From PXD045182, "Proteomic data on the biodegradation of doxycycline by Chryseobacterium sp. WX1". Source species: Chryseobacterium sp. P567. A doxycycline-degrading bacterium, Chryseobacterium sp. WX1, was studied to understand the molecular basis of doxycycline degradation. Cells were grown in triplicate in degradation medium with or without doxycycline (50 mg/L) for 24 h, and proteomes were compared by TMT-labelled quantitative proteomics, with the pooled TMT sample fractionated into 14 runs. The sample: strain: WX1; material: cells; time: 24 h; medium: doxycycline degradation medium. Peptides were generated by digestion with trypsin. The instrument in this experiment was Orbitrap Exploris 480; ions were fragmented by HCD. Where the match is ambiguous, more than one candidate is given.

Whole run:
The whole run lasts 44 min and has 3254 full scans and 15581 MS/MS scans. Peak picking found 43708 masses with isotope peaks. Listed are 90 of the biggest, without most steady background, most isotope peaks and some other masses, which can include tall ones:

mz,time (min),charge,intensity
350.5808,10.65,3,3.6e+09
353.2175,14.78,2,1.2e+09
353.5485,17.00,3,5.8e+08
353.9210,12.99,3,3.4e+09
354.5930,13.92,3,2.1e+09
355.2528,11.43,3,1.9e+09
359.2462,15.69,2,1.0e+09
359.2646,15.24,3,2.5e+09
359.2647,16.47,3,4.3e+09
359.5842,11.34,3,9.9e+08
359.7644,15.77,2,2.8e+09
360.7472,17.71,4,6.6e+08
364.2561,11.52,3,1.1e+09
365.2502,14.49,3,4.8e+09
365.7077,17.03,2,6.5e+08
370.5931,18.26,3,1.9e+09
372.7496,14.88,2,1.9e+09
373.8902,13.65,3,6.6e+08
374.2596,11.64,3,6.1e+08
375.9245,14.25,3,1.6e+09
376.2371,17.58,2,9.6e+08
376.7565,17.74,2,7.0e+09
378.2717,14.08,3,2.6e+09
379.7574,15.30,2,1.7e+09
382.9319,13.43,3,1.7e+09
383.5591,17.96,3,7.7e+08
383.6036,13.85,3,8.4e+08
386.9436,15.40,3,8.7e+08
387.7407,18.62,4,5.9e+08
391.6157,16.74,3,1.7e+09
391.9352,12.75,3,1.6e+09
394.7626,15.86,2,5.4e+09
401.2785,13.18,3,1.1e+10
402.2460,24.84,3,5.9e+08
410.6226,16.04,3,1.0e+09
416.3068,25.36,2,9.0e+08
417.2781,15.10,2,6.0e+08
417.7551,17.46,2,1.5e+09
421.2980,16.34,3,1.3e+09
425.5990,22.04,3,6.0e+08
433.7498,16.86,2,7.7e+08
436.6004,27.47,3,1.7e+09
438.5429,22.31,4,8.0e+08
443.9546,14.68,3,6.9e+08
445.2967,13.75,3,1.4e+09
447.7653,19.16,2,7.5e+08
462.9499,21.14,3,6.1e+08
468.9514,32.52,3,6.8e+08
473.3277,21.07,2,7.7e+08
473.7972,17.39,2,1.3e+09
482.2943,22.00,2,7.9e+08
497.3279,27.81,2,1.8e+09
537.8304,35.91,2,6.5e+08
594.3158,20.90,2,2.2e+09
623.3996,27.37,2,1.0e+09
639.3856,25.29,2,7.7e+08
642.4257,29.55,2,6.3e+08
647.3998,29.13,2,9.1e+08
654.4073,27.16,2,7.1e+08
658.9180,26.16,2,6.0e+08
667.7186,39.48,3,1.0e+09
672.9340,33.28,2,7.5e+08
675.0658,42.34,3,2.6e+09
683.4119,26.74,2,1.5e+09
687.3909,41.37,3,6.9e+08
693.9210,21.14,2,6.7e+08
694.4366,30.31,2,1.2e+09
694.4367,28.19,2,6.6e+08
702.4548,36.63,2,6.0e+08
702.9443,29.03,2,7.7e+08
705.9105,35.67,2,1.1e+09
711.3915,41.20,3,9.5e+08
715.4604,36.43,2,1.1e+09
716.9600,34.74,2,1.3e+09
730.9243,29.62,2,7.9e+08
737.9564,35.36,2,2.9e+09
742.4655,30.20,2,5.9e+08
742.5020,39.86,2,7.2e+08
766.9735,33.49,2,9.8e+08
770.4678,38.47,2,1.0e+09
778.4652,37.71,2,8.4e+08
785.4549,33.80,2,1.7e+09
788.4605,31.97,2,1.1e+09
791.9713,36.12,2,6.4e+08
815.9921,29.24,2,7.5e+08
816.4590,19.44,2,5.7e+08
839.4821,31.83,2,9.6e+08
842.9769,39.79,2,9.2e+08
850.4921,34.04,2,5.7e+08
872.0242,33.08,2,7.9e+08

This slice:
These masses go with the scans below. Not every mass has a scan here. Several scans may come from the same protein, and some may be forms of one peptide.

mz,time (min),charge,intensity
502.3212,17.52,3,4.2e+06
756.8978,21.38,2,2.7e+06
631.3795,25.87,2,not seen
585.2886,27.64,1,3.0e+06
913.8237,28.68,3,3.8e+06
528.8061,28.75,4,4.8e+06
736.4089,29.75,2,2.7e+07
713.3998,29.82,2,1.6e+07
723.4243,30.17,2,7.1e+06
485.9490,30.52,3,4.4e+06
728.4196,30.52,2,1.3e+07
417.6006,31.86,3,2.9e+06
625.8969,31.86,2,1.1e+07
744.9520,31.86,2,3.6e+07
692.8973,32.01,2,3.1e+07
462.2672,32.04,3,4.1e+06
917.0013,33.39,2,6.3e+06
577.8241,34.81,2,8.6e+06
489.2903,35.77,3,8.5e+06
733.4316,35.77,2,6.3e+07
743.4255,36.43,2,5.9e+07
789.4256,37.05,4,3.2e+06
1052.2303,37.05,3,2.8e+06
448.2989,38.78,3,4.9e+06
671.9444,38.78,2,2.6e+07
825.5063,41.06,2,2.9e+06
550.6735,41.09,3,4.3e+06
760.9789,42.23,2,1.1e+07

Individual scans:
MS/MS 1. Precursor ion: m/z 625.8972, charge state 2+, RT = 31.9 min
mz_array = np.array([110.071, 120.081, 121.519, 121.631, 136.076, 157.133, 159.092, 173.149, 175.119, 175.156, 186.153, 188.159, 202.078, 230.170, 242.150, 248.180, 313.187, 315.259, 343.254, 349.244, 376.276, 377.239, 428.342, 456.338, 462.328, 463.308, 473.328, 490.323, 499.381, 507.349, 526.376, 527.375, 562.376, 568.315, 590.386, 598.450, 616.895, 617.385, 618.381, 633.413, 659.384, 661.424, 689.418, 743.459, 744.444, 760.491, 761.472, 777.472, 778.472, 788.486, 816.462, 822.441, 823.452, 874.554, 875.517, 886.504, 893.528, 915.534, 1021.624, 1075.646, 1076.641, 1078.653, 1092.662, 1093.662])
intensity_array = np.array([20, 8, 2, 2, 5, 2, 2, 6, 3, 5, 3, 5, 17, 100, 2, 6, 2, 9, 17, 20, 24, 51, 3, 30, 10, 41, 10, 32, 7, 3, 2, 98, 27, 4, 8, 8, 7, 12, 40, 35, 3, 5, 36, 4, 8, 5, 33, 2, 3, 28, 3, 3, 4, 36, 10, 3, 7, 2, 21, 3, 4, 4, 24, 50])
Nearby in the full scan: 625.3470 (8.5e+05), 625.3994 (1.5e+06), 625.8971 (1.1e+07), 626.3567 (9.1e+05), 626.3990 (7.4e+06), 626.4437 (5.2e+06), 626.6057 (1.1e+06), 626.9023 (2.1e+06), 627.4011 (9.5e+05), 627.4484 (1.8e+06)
Peaks accounted for: 376.28: y1 +K(+229.16), 463.31: y2 +S, 562.38: y3 +V, 633.41: y4 +A, 761.47: y5 +Q, 874.55: y6 +L, 377.24: b1 +(+229.16)-F, 490.32: b2 +L, 618.38: b3 +Q, 689.42: b4 +A, 788.49: b5 +V, 875.52: b6 +S, 743.46: y5-H2O, 744.44: y5-NH3, 349.24: a1, 462.33: a2, 590.39: a3, 661.42: a4, 760.49: a5, 616.90: parent-H2O^2, 617.39: parent-NH3^2, 242.15: LQ internal, 313.19: LQA internal, 120.08: immonium F, 230.17: whole tag
ID: (+229.16)-FLQAVSK(+229.16)
Reliability: 99%
From: Response regulator transcription factor (EU348_21005, A0A411DT25, Chryseobacterium indologenes)

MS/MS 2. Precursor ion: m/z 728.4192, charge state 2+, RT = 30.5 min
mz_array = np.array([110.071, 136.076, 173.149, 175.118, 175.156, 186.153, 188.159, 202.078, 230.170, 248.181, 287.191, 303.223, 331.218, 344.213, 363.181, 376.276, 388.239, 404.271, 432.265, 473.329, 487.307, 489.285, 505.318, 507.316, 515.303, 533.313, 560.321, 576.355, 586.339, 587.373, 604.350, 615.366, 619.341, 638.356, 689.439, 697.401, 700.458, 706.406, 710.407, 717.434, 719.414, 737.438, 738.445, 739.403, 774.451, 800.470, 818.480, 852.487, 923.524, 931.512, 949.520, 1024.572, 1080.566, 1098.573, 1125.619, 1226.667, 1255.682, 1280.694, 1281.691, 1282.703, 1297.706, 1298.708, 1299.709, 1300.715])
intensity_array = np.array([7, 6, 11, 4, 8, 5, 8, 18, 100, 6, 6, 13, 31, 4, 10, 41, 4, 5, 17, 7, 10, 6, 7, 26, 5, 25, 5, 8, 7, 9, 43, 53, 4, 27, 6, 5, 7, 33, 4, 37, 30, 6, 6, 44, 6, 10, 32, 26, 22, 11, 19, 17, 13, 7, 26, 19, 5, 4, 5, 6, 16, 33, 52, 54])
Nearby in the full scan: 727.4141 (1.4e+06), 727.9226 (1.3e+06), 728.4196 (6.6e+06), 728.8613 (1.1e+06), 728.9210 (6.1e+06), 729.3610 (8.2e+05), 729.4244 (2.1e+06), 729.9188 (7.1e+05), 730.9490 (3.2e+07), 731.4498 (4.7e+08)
Peaks accounted for: 376.28: y1 +K(+229.16), 507.32: y2 +M, 638.36: y3 +M, 739.40: y4 +T, 852.49: y5 +L, 923.52: y6 +A, 1024.57: y7 +T, 1125.62: y8 +T, 331.22: b1 +(+229.16)-T, 432.27: b2 +T, 533.31: b3 +T, 604.35: b4 +A, 717.43: b5 +L, 818.48: b6 +T, 949.52: b7 +M, 1080.57: b8 +M, 515.30: b3-H2O, 586.34: b4-H2O, 800.47: b6-H2O, 931.51: b7-H2O, 303.22: a1, 404.27: a2, 505.32: a3, 576.36: a4, 689.44: a5, 719.41: parent-H2O^2, 230.17: whole tag
ID: (+229.16)-TTTALTMMK(+229.16)
Reliability: 99%
From: M20/M25/M40 family metallo-hydrolase (EU348_15165, A0A411DQ07, Chryseobacterium indologenes)

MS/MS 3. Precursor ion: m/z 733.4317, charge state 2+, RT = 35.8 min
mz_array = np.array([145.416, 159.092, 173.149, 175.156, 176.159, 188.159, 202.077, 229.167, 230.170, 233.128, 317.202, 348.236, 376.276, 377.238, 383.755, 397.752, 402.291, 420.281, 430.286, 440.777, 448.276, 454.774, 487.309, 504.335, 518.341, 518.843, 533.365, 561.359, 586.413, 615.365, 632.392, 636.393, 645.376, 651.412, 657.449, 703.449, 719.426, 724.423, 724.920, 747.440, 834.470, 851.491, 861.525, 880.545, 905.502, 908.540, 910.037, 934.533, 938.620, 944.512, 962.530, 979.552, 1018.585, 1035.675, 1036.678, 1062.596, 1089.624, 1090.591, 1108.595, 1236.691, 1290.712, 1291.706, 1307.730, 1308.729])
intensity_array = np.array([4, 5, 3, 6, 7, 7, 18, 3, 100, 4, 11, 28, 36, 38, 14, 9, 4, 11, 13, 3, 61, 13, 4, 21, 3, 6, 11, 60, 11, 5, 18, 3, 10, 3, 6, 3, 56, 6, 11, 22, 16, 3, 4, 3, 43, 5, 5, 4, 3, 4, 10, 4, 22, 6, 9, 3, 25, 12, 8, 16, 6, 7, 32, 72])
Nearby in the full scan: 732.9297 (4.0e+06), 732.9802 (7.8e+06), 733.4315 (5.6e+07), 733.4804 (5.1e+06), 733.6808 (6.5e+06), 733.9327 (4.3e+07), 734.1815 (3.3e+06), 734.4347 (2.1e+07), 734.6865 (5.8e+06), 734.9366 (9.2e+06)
Peaks accounted for: 376.28: y1 +K(+229.16), 504.34: y2 +Q, 632.39: y3 +Q, 719.43: y4 +S, 905.50: y5 +W, 1018.59: y6 +L, 1089.62: y7 +A, 377.24: b1 +(+229.16)-F, 448.28: b2 +A, 561.36: b3 +L, 747.44: b4 +W, 834.47: b5 +S, 962.53: b6 +Q, 1090.59: b7 +Q, 487.31: y2-NH3, 615.37: y3-NH3, 944.51: b6-H2O, 420.28: a2, 533.37: a3, 934.53: a6, 1062.60: a7, 724.42: parent-H2O^2, 724.92: parent-NH3^2, 159.09: immonium W, 230.17: whole tag
ID: (+229.16)-FALWSQQK(+229.16)
Reliability: 99%
From: Beta-ketoadipyl-CoA thiolase (pcaF, A0AAD0YYA5, Chryseobacterium indologenes)

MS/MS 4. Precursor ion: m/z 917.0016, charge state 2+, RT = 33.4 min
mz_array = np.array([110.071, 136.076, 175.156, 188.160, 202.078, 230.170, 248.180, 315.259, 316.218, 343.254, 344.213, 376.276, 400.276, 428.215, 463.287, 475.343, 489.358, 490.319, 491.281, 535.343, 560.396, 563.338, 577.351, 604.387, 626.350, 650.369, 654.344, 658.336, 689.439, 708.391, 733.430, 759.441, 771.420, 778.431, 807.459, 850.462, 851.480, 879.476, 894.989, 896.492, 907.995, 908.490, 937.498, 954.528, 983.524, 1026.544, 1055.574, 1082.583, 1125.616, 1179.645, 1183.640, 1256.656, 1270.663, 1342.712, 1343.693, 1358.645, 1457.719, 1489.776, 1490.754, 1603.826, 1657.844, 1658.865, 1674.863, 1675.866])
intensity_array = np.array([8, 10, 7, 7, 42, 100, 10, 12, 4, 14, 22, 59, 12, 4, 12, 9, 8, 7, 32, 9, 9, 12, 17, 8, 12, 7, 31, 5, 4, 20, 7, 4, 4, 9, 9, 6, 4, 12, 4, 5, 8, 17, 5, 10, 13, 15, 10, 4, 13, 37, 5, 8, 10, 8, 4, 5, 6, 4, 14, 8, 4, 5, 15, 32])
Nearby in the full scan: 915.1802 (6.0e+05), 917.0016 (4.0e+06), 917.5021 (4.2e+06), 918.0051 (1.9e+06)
Peaks accounted for: 376.28: y1 +K(+229.16), 490.32: y2 +N, 577.35: y3 +S, 708.39: y4 +M, 807.46: y5 +V, 954.53: y6 +F, 1055.57: y7 +T, 1183.64: y8 +Q, 1270.66: y9 +S, 1490.75: y11 +GY, 343.25: b1 +(+229.16)-L, 400.28: b2 +G, 563.34: b3 +Y, 650.37: b4 +S, 778.43: b5 +Q, 879.48: b6 +T, 1026.54: b7 +F, 1125.62: b8 +V, 1256.66: b9 +M, 1343.69: b10 +S, 1457.72: b11 +N, 937.50: y6-NH3, 315.26: a1, 535.34: a3, 851.48: a6, 908.00: parent-H2O^2, 908.49: parent-NH3^2, 136.08: immonium Y, 230.17: whole tag
ID: (+229.16)-LGYSQTFVMSNK(+229.16)
Reliability: 99%
From: Aminotransferase (EG352_01660, A0AAD0YSR4, Chryseobacterium indologenes)

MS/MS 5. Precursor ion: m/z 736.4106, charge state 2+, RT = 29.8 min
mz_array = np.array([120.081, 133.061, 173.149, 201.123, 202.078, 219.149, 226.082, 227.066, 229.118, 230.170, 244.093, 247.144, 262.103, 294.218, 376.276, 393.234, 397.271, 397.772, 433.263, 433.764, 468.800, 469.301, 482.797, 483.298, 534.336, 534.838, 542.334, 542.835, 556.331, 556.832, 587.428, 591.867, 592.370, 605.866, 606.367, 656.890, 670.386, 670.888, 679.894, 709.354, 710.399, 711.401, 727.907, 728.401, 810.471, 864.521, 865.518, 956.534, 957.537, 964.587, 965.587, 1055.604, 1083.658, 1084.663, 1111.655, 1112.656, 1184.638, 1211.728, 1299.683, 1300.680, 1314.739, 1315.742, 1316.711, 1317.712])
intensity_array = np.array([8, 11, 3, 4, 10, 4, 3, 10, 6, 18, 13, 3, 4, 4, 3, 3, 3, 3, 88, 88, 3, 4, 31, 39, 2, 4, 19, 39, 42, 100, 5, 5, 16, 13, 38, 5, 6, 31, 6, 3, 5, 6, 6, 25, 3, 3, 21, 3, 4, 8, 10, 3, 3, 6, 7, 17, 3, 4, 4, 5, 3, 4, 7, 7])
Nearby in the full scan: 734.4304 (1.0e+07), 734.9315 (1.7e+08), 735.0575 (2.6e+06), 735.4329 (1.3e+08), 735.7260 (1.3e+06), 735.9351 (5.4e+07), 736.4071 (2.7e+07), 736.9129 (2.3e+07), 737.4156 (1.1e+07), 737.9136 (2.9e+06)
Peaks accounted for: 133.06: y1 +N, 262.10: y2 +E, 587.43: b1 +(+229.16)-K(+229.16), 865.52: b3 +YD, 964.59: b4 +V, 482.80: b4^2, 1111.66: b5 +F, 556.33: b5^2, 605.87: b6^2 +V, 670.39: b7^2 +E, 244.09: y2-H2O, 1083.66: a5, 727.91: parent-NH3^2, 120.08: immonium F, 230.17: whole tag, 965.59: b4 M+1
ID: (+229.16)-K(+229.16)YDVFVEN
Reliability: 98%
From: Acyl carrier protein (EU348_10525, A0A411DMK8, Chryseobacterium indologenes)

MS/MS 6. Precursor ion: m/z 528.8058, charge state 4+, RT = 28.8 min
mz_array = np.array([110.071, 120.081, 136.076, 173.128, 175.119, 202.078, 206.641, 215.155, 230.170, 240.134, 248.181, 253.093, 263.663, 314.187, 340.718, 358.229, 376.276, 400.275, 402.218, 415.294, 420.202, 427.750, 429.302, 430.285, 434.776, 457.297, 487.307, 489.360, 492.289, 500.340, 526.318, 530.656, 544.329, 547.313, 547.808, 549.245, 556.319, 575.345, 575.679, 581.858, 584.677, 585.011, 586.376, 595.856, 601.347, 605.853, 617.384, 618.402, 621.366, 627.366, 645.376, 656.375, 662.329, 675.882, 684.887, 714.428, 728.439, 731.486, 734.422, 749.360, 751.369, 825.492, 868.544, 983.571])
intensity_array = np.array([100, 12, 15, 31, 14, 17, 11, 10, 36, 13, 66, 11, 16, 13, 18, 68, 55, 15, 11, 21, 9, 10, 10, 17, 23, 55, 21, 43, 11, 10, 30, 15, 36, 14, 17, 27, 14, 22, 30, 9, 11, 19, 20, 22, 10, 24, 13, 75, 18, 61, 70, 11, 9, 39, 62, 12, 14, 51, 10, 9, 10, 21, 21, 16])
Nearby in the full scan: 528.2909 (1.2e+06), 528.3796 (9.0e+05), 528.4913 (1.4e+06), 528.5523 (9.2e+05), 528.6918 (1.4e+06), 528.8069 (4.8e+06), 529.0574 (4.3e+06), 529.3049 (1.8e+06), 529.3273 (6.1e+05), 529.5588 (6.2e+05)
Peaks accounted for: 376.28: y1 +K(+229.16), 489.36: y2 +I, 618.40: y3 +E, 731.49: y4 +L, 868.54: y5 +H, 434.78: y5^2, 983.57: y6 +D, 492.29: y6^2, 556.32: y7^2 +Q, 605.85: y8^2 +V, 656.38: y9^2 +T, 684.89: y10^2 +G, 734.42: y11^2 +V, 358.23: b1 +(+229.16)-Q, 457.30: b2 +V, 544.33: b3 +S, 645.38: b4 +T, 547.31: y7-H2O^2, 547.81: y7-NH3^2, 675.88: y10-H2O^2, 526.32: b3-H2O, 627.37: b4-H2O, 429.30: a2, 617.38: a4, 253.09: DH internal, 110.07: immonium H, 230.17: whole tag
ID: (+229.16)-QVSTVGTVQDHLEIK(+229.16)
Reliability: 99%
From: AMP-binding protein (EU348_05250, A0A411DJU1, Chryseobacterium indologenes)

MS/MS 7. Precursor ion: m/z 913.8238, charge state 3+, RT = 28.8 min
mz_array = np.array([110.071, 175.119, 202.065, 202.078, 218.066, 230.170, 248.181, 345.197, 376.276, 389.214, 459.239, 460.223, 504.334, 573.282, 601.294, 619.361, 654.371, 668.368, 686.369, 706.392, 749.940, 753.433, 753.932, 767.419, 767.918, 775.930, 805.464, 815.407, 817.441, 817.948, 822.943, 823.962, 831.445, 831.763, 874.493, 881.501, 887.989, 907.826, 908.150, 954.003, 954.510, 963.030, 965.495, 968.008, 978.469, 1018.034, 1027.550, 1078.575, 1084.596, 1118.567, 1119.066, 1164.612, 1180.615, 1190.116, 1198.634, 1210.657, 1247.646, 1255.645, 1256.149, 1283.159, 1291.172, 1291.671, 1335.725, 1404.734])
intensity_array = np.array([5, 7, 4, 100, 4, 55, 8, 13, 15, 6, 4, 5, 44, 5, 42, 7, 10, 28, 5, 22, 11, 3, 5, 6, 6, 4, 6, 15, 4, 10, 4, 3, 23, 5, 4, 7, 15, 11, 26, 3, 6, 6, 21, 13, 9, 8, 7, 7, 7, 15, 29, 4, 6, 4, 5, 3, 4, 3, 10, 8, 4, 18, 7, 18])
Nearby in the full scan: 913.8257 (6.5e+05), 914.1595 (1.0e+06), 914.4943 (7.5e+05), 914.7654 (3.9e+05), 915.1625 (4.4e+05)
Peaks accounted for: 376.28: y1 +K(+229.16), 504.33: y3 +GA, 619.36: y4 +N(+0.98), 706.39: y5 +S, 805.46: y6 +V, 965.50: y7 +C(+57.02), 1078.58: y8 +I, 1404.73: y11 +PTQ, 881.50: y12^2 +K(+229.16), 963.03: y13^2 +Y, 1027.55: y14^2 +E, 345.20: b1 +(+229.16)-D, 459.24: b2 +N, 573.28: b3 +N, 686.37: b4 +L, 815.41: b5 +E, 978.47: b6 +Y, 1335.73: b7 +K(+229.16), 668.37: b7^2, 767.42: b9^2 +PT, 831.45: b10^2 +Q, 887.99: b11^2 +I, 968.01: b12^2 +C(+57.02), 1118.57: b15^2 +VSN(+0.98), 954.51: y13-NH3^2, 907.83: parent-H2O^3, 908.15: parent-NH3^3, 460.22: IC(+57.02)VS internal, 230.17: whole tag, 767.92: b9^2 M+1, 1119.07: b15^2 M+1
ID: (+229.16)-DNNLEYK(+229.16)PTQIC(+57.02)VSN(+0.98)GAK(+229.16)
Reliability: 99%
From: a variant or close relative of Aminotransferase (EG352_01660, A0AAD0YSR4, Chryseobacterium indologenes)

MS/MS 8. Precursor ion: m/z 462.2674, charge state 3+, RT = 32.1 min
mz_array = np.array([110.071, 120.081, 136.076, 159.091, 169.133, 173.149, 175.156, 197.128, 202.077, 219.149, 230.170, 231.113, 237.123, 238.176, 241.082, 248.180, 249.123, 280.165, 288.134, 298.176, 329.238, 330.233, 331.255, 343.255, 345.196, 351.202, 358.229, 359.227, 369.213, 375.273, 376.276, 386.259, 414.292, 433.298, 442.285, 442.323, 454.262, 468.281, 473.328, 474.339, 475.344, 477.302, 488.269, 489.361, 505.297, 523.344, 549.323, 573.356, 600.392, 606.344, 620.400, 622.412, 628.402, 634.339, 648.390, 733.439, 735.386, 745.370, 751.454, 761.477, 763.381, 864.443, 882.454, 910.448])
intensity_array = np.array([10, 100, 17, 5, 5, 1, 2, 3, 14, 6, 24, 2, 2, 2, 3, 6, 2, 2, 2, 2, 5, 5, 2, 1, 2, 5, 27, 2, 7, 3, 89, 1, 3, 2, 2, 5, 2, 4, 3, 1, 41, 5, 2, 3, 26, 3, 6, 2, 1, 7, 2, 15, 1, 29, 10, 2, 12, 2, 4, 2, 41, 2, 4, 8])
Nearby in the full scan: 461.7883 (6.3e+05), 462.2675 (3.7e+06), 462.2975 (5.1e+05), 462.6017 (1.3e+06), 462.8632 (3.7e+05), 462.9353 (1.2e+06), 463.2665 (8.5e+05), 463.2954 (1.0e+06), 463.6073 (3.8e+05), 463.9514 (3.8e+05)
Peaks accounted for: 376.28: y1 +K(+229.16), 475.34: y2 +V, 238.18: y2^2, 622.41: y3 +F, 751.45: y4 +E, 358.23: b1 +(+229.16)-Q, 505.30: b2 +F, 634.34: b3 +E, 763.38: b4 +E, 910.45: b5 +F, 733.44: y4-H2O, 488.27: b2-NH3, 745.37: b4-H2O, 330.23: a1, 477.30: a2, 606.34: a3, 735.39: a4, 882.45: a5, 120.08: immonium F, 230.17: whole tag
ID: (+229.16)-QFEEFVK(+229.16)
Reliability: 98%
From: Leucyl aminopeptidase family protein (EU348_07515, A0A411DL26, Chryseobacterium indologenes)

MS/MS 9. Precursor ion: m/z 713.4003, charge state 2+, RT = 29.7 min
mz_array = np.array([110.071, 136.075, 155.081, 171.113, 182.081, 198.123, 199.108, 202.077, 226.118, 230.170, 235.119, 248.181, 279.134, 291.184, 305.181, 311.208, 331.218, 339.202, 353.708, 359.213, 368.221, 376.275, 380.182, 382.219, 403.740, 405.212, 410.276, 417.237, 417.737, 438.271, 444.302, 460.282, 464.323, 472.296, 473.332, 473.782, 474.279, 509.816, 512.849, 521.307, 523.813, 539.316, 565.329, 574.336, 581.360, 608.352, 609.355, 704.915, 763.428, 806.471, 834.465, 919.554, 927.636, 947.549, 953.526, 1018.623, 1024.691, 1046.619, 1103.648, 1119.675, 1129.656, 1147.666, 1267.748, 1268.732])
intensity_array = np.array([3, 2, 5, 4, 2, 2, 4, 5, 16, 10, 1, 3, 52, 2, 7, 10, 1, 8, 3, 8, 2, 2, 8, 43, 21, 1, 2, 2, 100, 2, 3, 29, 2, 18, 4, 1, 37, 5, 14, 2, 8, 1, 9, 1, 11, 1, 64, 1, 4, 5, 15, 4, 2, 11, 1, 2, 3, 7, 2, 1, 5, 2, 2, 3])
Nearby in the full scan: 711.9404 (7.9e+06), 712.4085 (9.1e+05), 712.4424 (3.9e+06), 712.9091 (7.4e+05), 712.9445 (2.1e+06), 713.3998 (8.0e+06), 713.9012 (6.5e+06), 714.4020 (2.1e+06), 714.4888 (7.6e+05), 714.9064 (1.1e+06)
Peaks accounted for: 182.08: y1 +Y, 279.13: y2 +P, 380.18: y3 +T, 359.21: b1 +(+229.16)-E, 472.30: b2 +I, 609.36: b3 +H, 763.43: b5 +PG, 382.22: b5^2, 834.47: b6 +A, 417.74: b6^2, 947.55: b7 +I, 474.28: b7^2, 1046.62: b8 +V, 523.81: b8^2, 1147.67: b9 +T, 574.34: b9^2, 1129.66: b9-H2O, 565.33: b9-H2O^2, 331.22: a1, 444.30: a2, 581.36: a3, 806.47: a6, 919.55: a7, 1018.62: a8, 1119.68: a9, 155.08: PG internal, 171.11: TP-CO internal, 199.11: TP internal, 226.12: PGA internal, 235.12: HP internal, 339.20: PGAI internal, 438.27: PGAIV internal, 539.32: PGAIVT internal, 110.07: immonium H, 136.08: immonium Y, 230.17: whole tag
ID: (+229.16)-EIHPGAIVTPY
Reliability: 99%
From: M20/M25/M40 family metallo-hydrolase (EU348_15165, A0A411DQ07, Chryseobacterium indologenes)

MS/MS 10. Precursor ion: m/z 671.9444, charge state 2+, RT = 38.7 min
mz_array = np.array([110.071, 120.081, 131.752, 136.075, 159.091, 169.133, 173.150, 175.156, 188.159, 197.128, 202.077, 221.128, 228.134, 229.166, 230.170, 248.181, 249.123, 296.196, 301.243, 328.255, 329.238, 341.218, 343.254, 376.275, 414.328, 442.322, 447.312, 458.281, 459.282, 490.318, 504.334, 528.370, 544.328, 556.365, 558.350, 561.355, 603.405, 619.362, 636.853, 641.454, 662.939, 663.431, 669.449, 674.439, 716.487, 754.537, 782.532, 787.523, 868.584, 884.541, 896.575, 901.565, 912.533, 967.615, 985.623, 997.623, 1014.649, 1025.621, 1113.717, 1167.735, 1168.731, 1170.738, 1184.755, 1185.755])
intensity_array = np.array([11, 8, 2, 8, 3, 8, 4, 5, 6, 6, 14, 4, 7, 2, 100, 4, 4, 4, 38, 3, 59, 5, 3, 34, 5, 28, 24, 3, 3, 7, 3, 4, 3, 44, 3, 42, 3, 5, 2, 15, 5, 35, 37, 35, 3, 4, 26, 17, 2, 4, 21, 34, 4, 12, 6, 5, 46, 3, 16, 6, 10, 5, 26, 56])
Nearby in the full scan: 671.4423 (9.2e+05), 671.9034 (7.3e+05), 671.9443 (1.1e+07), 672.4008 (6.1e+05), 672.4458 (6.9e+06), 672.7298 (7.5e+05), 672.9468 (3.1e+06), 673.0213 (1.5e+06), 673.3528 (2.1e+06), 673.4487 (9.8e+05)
Peaks accounted for: 376.28: y1 +K(+229.16), 490.32: y2 +N, 603.41: y3 +I, 716.49: y4 +L, 787.52: y5 +A, 901.57: y6 +N, 1014.65: y7 +I, 329.24: b1 +(+229.16)-V, 442.32: b2 +I, 556.37: b3 +N, 967.62: b7, 884.54: y6-NH3, 997.62: y7-NH3, 301.24: a1, 414.33: a2, 528.37: a3, 662.94: parent-H2O^2, 663.43: parent-NH3^2, 228.13: IN internal, 341.22: LIN internal, 230.17: whole tag
ID: (+229.16)-VINALINK(+229.16)
Reliability: 95%
From: Deoxyguanosinetriphosphate triphosphohydrolase (EU348_08215, A0A411DU02, Chryseobacterium indologenes)

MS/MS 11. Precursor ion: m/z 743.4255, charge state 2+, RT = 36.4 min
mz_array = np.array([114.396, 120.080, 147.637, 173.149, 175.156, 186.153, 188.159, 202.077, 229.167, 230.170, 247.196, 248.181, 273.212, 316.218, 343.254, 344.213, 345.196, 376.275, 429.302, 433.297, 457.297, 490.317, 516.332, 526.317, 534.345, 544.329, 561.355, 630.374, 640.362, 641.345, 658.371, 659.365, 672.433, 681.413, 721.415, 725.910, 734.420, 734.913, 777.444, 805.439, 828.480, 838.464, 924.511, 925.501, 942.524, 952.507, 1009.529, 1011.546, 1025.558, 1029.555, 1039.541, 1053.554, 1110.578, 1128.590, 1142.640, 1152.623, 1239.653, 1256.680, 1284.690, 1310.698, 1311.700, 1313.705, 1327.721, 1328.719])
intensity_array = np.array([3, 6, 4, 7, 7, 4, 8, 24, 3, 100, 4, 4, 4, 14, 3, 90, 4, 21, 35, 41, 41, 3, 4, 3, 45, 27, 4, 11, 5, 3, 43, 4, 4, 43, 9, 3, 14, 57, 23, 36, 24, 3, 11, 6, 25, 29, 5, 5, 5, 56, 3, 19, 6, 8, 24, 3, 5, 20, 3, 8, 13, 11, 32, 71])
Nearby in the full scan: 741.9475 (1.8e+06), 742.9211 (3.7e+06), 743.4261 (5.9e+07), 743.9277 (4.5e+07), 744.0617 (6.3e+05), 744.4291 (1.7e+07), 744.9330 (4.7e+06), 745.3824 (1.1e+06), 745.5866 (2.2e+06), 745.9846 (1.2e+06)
Peaks accounted for: 376.28: y1 +K(+229.16), 433.30: y2 +G, 534.35: y3 +T, 681.41: y4 +F, 828.48: y5 +F, 942.52: y6 +N, 1029.56: y7 +S, 1142.64: y8 +I, 344.21: b1 +(+229.16)-N, 457.30: b2 +I, 544.33: b3 +S, 658.37: b4 +N, 805.44: b5 +F, 952.51: b6 +F, 1053.55: b7 +T, 1110.58: b8 +G, 924.51: y6-H2O, 925.50: y6-NH3, 1011.55: y7-H2O, 526.32: b3-H2O, 640.36: b4-H2O, 641.35: b4-NH3, 316.22: a1, 429.30: a2, 516.33: a3, 630.37: a4, 777.44: a5, 1025.56: a7, 734.42: parent-H2O^2, 734.91: parent-NH3^2, 120.08: immonium F, 230.17: whole tag
ID: (+229.16)-NISNFFTGK(+229.16)
Reliability: 99%
From: Leucyl aminopeptidase family protein (EU348_07515, A0A411DL26, Chryseobacterium indologenes)

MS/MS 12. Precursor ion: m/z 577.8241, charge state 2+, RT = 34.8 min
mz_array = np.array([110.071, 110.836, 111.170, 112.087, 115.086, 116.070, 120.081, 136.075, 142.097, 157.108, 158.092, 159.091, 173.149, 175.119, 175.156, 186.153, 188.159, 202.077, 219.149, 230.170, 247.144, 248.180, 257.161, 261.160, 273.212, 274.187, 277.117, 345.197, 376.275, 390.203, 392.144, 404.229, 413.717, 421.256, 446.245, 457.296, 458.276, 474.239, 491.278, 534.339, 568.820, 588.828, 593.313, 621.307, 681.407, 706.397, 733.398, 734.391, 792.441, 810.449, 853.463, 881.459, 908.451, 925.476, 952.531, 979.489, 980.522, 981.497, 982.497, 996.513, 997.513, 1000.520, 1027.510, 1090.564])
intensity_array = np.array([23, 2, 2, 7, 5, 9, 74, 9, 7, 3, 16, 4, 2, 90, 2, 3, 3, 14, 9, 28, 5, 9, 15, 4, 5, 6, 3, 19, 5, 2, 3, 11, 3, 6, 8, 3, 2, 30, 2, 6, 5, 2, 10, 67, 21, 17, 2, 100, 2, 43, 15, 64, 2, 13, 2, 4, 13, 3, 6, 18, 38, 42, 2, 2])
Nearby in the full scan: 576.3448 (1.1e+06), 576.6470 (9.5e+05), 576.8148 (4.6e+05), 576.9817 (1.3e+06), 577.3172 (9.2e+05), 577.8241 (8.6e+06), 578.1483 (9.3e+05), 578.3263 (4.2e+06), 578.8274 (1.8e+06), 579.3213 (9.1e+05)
Peaks accounted for: 175.12: y1 +R, 274.19: y2 +V, 421.26: y3 +F, 534.34: y4 +L, 681.41: y5 +F, 810.45: y6 +E, 345.20: b1 +(+229.16)-D, 474.24: b2 +E, 621.31: b3 +F, 734.39: b4 +L, 881.46: b5 +F, 980.52: b6 +V, 157.11: y1-H2O, 158.09: y1-NH3, 257.16: y2-NH3, 404.23: y3-NH3, 792.44: y6-H2O, 446.25: a2, 593.31: a3, 706.40: a4, 853.46: a5, 952.53: a6, 568.82: parent-H2O^2, 219.15: FV-CO internal, 247.14: FV internal, 261.16: FL internal, 277.12: EF internal, 390.20: EFL internal, 112.09: immonium R-NH3, 120.08: immonium F, 230.17: whole tag
ID: (+229.16)-DEFLFVR
Reliability: 99%
From: Response regulator transcription factor (EU348_21005, A0A411DT25, Chryseobacterium indologenes)

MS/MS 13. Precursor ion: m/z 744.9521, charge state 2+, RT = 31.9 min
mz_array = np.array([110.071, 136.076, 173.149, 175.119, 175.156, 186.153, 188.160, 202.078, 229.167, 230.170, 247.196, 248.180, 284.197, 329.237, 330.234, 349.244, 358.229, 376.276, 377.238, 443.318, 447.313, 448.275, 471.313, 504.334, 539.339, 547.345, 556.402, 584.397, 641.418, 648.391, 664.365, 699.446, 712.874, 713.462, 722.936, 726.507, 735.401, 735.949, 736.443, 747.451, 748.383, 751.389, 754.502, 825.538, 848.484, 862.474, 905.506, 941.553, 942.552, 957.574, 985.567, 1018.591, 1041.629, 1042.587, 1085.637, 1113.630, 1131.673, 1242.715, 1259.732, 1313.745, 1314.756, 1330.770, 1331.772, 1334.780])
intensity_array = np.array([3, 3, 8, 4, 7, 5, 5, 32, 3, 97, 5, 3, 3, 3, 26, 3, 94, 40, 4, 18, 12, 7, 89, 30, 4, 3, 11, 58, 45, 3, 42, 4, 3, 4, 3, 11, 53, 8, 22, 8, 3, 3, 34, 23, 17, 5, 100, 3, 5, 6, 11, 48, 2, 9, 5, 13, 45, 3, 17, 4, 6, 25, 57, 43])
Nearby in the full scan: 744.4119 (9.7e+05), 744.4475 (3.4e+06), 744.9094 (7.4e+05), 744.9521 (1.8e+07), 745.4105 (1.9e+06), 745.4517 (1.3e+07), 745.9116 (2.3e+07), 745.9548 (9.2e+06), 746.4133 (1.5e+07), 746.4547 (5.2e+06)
Peaks accounted for: 376.28: y1 +K(+229.16), 447.31: y2 +A, 504.33: y3 +G, 664.37: y4 +C(+57.02), 735.40: y5 +A, 848.48: y6 +L, 905.51: y7 +G, 1018.59: y8 +I, 1131.67: y9 +L, 358.23: b1 +(+229.16)-Q, 471.31: b2 +L, 584.40: b3 +I, 641.42: b4 +G, 754.50: b5 +L, 825.54: b6 +A, 985.57: b7 +C(+57.02), 1042.59: b8 +G, 1113.63: b9 +A, 330.23: a1, 443.32: a2, 556.40: a3, 726.51: a5, 957.57: a7, 1085.64: a9, 735.95: parent-H2O^2, 736.44: parent-NH3^2, 284.20: LIG internal, 230.17: whole tag
ID: (+229.16)-QLIGLAC(+57.02)GAK(+229.16)
Reliability: 99%
From: Carbamoyl phosphate synthase small chain (carA, A0A411DL19, Chryseobacterium indologenes)

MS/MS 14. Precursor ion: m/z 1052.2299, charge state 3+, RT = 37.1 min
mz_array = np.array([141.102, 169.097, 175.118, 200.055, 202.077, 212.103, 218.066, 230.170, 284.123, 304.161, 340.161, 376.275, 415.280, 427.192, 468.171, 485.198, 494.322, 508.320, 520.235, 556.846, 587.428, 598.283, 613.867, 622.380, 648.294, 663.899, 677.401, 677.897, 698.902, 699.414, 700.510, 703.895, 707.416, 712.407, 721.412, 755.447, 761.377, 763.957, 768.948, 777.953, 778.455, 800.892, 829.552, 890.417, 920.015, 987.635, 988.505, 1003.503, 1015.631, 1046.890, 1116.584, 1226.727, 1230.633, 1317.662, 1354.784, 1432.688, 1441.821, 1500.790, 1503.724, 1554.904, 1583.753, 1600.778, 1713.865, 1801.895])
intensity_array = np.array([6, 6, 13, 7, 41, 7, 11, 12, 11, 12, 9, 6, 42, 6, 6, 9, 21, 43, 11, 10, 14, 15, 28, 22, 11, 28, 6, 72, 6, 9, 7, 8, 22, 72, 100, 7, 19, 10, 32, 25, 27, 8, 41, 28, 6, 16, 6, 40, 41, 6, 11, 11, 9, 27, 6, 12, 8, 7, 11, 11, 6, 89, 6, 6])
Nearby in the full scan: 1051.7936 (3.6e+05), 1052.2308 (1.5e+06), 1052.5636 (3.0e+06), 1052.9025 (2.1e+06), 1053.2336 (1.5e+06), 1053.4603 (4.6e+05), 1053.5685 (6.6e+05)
Peaks accounted for: 175.12: y1 +R, 304.16: y2 +E, 520.24: y4 +SE, 648.29: y5 +Q, 761.38: y6 +L, 890.42: y7 +E, 1003.50: y8 +I, 1116.58: y9 +I, 1230.63: y10 +N, 1317.66: y11 +S, 1432.69: y12 +D, 1503.72: y13 +A, 1600.78: y14 +P, 800.89: y14^2, 1713.87: y15 +L, 587.43: b1 +(+229.16)-K(+229.16), 700.51: b2 +L, 829.55: b3 +E, 415.28: b3^2, 1015.63: b4 +W, 508.32: b4^2, 556.85: b5^2 +P, 1226.73: b6 +N, 613.87: b6^2, 1354.78: b7 +Q, 677.90: b7^2, 1441.82: b8 +S, 721.41: b8^2, 1554.90: b9 +L, 777.95: b9^2, 1583.75: y14-NH3, 712.41: b8-H2O^2, 768.95: b9-H2O^2, 987.64: a4, 141.10: PA-CO internal, 169.10: PA internal, 212.10: PN internal, 284.12: PAD internal, 340.16: PNQ internal, 427.19: PNQS internal, 485.20: PADSN internal, 598.28: PADSNI internal, 230.17: whole tag, 778.46: b9^2 M+1
ID: (+229.16)-K(+229.16)LEWPNQSLPADSNIIELQSEER
Reliability: 99%
From: a variant or close relative of Catalase (EU348_10760, A0A411DMR4, Chryseobacterium indologenes)

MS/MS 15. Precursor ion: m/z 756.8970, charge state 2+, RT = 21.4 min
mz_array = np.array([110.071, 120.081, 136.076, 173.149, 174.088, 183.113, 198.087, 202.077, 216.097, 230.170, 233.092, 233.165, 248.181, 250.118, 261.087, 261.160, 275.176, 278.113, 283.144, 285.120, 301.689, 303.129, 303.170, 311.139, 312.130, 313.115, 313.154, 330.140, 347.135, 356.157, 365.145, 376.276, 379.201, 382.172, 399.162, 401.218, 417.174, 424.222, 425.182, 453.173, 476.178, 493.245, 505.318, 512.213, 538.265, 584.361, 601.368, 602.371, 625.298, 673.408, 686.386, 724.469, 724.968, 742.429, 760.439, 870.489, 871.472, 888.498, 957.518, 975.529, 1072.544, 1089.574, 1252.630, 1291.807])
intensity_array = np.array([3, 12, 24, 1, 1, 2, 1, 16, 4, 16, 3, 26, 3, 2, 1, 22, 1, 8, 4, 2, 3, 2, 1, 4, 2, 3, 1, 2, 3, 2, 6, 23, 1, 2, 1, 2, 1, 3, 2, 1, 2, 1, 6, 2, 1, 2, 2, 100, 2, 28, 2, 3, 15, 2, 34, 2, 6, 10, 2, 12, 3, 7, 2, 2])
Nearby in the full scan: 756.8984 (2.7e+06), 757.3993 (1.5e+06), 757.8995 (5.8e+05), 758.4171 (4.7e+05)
Peaks accounted for: 376.28: y1 +K(+229.16), 505.32: y2 +E, 602.37: y3 +P, 673.41: y4 +A, 760.44: y5 +S, 888.50: y6 +Q, 975.53: y7 +S, 1089.57: y8 +N, 1252.63: y9 +Y, 261.16: b2 +LF, 424.22: b3 +Y, 538.27: b4 +N, 625.30: b5 +S, 584.36: y3-H2O, 742.43: y5-H2O, 870.49: y6-H2O, 871.47: y6-NH3, 957.52: y7-H2O, 1072.54: y8-NH3, 233.17: a2, 198.09: SQ-H2O internal, 216.10: SQ internal, 250.12: YN-CO internal, 278.11: YN internal, 283.14: FY-CO internal, 285.12: SQS-H2O internal, 303.13: SQS internal, 311.14: FY internal, 312.13: NSQ-H2O internal, 330.14: NSQ internal, 347.14: YNS-H2O internal, 365.15: YNS internal, 417.17: NSQS internal, 425.18: FYN internal, 512.21: FYNS internal, 120.08: immonium F, 136.08: immonium Y, 230.17: whole tag
ID: LFYNSQSAPEK(+229.16)
Reliability: 99%
From: Catalase (EU348_10760, A0A411DMR4, Chryseobacterium indologenes)

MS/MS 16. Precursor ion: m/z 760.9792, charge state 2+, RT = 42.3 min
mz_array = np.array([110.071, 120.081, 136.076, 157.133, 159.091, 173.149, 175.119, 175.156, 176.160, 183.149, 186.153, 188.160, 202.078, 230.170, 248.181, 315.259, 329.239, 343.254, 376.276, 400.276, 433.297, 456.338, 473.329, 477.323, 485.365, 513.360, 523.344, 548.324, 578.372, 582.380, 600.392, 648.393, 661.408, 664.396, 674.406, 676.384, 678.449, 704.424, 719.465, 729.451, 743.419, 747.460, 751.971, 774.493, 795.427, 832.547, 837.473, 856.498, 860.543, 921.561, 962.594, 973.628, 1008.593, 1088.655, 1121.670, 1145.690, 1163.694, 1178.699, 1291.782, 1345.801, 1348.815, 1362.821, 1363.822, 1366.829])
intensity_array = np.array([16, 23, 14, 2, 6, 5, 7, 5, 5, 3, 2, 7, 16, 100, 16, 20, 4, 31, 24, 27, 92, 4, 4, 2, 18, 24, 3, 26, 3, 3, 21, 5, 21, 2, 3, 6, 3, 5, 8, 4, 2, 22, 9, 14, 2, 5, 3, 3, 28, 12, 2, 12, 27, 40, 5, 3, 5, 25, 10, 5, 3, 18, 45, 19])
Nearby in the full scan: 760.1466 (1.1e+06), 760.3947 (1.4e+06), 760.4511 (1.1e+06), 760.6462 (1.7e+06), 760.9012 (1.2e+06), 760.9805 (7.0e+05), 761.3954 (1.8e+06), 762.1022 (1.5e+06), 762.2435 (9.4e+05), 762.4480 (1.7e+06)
Peaks accounted for: 376.28: y1 +K(+229.16), 433.30: y2 +G, 548.32: y3 +D, 661.41: y4 +I, 774.49: y5 +L, 921.56: y6 +F, 1008.59: y7 +S, 1121.67: y8 +I, 1178.70: y9 +G, 343.25: b1 +(+229.16)-L, 400.28: b2 +G, 513.36: b3 +I, 600.39: b4 +S, 747.46: b5 +F, 860.54: b6 +L, 973.63: b7 +I, 1088.66: b8 +D, 582.38: b4-H2O, 729.45: b5-H2O, 315.26: a1, 485.37: a3, 719.47: a5, 832.55: a6, 751.97: parent-H2O^2, 120.08: immonium F, 230.17: whole tag
ID: (+229.16)-LGISFLIDGK(+229.16)
Reliability: 99%
From: SusC/RagA family TonB-linked outer membrane protein (EU348_17845, A0A411DRF0, Chryseobacterium indologenes)

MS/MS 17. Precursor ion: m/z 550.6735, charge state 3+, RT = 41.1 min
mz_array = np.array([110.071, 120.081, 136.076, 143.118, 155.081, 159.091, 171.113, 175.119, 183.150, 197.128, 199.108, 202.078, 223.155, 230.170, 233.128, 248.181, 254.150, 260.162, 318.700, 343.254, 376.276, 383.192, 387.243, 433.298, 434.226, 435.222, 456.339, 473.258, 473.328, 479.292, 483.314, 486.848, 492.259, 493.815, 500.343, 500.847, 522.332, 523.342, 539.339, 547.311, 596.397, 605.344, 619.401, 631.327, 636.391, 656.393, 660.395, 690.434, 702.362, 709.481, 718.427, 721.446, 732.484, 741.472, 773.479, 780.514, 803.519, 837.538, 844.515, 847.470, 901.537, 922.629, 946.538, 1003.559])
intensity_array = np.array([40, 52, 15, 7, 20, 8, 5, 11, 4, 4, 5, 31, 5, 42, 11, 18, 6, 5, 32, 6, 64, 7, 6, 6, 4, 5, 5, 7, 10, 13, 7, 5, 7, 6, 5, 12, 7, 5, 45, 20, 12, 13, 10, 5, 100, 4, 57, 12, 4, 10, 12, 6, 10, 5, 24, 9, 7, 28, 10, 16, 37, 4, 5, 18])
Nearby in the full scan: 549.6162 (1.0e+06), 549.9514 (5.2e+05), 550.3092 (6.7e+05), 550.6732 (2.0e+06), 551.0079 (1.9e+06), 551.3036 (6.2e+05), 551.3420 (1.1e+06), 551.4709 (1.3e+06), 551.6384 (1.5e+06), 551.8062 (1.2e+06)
Peaks accounted for: 376.28: y1 +K(+229.16), 539.34: y2 +Y, 636.39: y3 +P, 318.70: y3^2, 434.23: b2 +(+229.16)-M(+15.99)G, 547.31: b3 +L, 660.40: b4 +L, 773.48: b5 +L, 844.52: b6 +A, 901.54: b7 +G, 483.31: b3-CH4SO, 596.40: b4-CH4SO, 709.48: b5-CH4SO, 780.51: b6-CH4SO, 837.54: b7-CH4SO, 143.12: GL-CO internal, 171.11: GL internal, 136.08: immonium Y, 230.17: whole tag
ID: (+229.16)-M(+15.99)GLLLAGLPYK(+229.16)
Reliability: 99%
From: Beta-ketoadipyl-CoA thiolase (pcaF, A0AAD0YYA5, Chryseobacterium indologenes)

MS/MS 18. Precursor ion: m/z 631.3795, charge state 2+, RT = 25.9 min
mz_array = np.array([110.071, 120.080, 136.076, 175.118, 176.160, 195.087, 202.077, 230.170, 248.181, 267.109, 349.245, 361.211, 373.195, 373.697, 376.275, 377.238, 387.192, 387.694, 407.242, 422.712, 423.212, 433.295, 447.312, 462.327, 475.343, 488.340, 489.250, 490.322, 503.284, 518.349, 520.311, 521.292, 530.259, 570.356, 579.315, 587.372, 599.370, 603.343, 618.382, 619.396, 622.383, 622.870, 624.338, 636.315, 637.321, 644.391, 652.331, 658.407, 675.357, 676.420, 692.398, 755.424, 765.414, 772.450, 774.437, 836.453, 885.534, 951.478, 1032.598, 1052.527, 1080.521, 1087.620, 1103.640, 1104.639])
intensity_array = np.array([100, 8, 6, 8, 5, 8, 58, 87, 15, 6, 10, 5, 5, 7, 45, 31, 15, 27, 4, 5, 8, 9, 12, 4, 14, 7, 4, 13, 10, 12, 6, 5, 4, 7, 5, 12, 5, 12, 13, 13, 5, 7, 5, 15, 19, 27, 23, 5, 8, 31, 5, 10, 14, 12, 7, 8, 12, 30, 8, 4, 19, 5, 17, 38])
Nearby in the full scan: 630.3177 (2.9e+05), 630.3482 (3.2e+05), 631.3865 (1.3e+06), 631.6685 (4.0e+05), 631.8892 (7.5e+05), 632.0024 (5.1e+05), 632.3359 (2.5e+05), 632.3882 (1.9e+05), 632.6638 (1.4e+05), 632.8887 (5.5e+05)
Peaks accounted for: 376.28: y1 +K(+229.16), 433.30: y2 +G, 570.36: y3 +H, 361.21: b1 +(+229.16)-M, 579.32: b3 +FA, 692.40: b4 +I, 622.87: parent-NH3^2, 110.07: immonium H, 120.08: immonium F, 230.17: whole tag
ID: (+229.16)-MFAIHGK(+229.16)
Reliability: 65%
From: Response regulator transcription factor (EU348_21005, A0A411DT25, Chryseobacterium indologenes), if the peptide is right

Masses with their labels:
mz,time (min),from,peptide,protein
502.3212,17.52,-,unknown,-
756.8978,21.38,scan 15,LFYNSQSAPEK(+229.16),Catalase (A0A411DMR4)
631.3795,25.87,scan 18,(+229.16)-MFAIHGK(+229.16) (uncertain),"Response regulator transcription factor (A0A411DT25), if the peptide is right"
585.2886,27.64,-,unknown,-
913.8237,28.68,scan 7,(+229.16)-DNNLEYK(+229.16)PTQIC(+57.02)VSN(+0.98)GAK(+229.16),a variant or close relative of Aminotransferase (A0AAD0YSR4)
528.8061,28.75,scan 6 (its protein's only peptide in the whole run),(+229.16)-QVSTVGTVQDHLEIK(+229.16),AMP-binding protein (A0A411DJU1) (rests on one peptide)
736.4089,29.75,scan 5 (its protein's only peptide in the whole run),(+229.16)-K(+229.16)YDVFVEN,Acyl carrier protein (A0A411DMK8) (rests on one peptide)
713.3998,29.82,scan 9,(+229.16)-EIHPGAIVTPY,M20/M25/M40 family metallo-hydrolase (A0A411DQ07)
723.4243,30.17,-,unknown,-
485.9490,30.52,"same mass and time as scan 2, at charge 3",(+229.16)-TTTALTMMK(+229.16),M20/M25/M40 family metallo-hydrolase (A0A411DQ07)
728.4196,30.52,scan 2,(+229.16)-TTTALTMMK(+229.16),M20/M25/M40 family metallo-hydrolase (A0A411DQ07)
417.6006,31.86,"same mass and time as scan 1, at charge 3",(+229.16)-FLQAVSK(+229.16),Response regulator transcription factor (A0A411DT25)
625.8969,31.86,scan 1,(+229.16)-FLQAVSK(+229.16),Response regulator transcription factor (A0A411DT25)
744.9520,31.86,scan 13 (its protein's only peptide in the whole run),(+229.16)-QLIGLAC(+57.02)GAK(+229.16),carA (rests on one peptide)
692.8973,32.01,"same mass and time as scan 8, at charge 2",(+229.16)-QFEEFVK(+229.16),Leucyl aminopeptidase family protein (A0A411DL26)
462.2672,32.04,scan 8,(+229.16)-QFEEFVK(+229.16),Leucyl aminopeptidase family protein (A0A411DL26)
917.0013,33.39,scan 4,(+229.16)-LGYSQTFVMSNK(+229.16),Aminotransferase (A0AAD0YSR4)
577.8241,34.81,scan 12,(+229.16)-DEFLFVR,Response regulator transcription factor (A0A411DT25)
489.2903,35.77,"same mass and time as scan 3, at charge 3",(+229.16)-FALWSQQK(+229.16),pcaF
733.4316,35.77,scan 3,(+229.16)-FALWSQQK(+229.16),pcaF
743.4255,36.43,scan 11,(+229.16)-NISNFFTGK(+229.16),Leucyl aminopeptidase family protein (A0A411DL26)
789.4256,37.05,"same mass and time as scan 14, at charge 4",(+229.16)-K(+229.16)LEWPNQSLPADSNIIELQSEER,a variant or close relative of Catalase (A0A411DMR4)
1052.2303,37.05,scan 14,(+229.16)-K(+229.16)LEWPNQSLPADSNIIELQSEER,a variant or close relative of Catalase (A0A411DMR4)
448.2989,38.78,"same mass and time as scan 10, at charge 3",(+229.16)-VINALINK(+229.16),Deoxyguanosinetriphosphate triphosphohydrolase (A0A411DU02)
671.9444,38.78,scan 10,(+229.16)-VINALINK(+229.16),Deoxyguanosinetriphosphate triphosphohydrolase (A0A411DU02)
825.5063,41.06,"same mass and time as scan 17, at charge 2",(+229.16)-M(+15.99)GLLLAGLPYK(+229.16),pcaF
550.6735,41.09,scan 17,(+229.16)-M(+15.99)GLLLAGLPYK(+229.16),pcaF
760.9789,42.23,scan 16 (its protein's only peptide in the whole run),(+229.16)-LGISFLIDGK(+229.16),SusC/RagA family TonB-linked outer membrane protein (A0A411DRF0) (rests on one peptide)

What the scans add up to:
- Scans 1 and 12: 2 peptides of Response regulator transcription factor (EU348_21005, A0A411DT25, Chryseobacterium indologenes). These scans cover residues 106-112 and 129-135 of its 231 residues. Scan 18 may belong here too.
- Scans 2 and 9: 2 peptides of M20/M25/M40 family metallo-hydrolase (EU348_15165, A0A411DQ07, Chryseobacterium indologenes). These scans cover residues 357-365 and 438-448 of its 510 residues.
- Scans 3 and 17: 2 peptides of Beta-ketoadipyl-CoA thiolase (pcaF, A0AAD0YYA5, Chryseobacterium indologenes). These scans cover residues 70-80 and 184-191 of its 401 residues.
- Scans 4 and 7: 2 peptides of Aminotransferase (EG352_01660, A0AAD0YSR4, Chryseobacterium indologenes) or of its close relatives.
- Scans 8 and 11: 2 peptides of Leucyl aminopeptidase family protein (EU348_07515, A0A411DL26, Chryseobacterium indologenes). These scans cover residues 33-41 and 101-107 of its 471 residues.
- Scans 14 and 15: 2 peptides of Catalase (EU348_10760, A0A411DMR4, Chryseobacterium indologenes) or of its close relatives.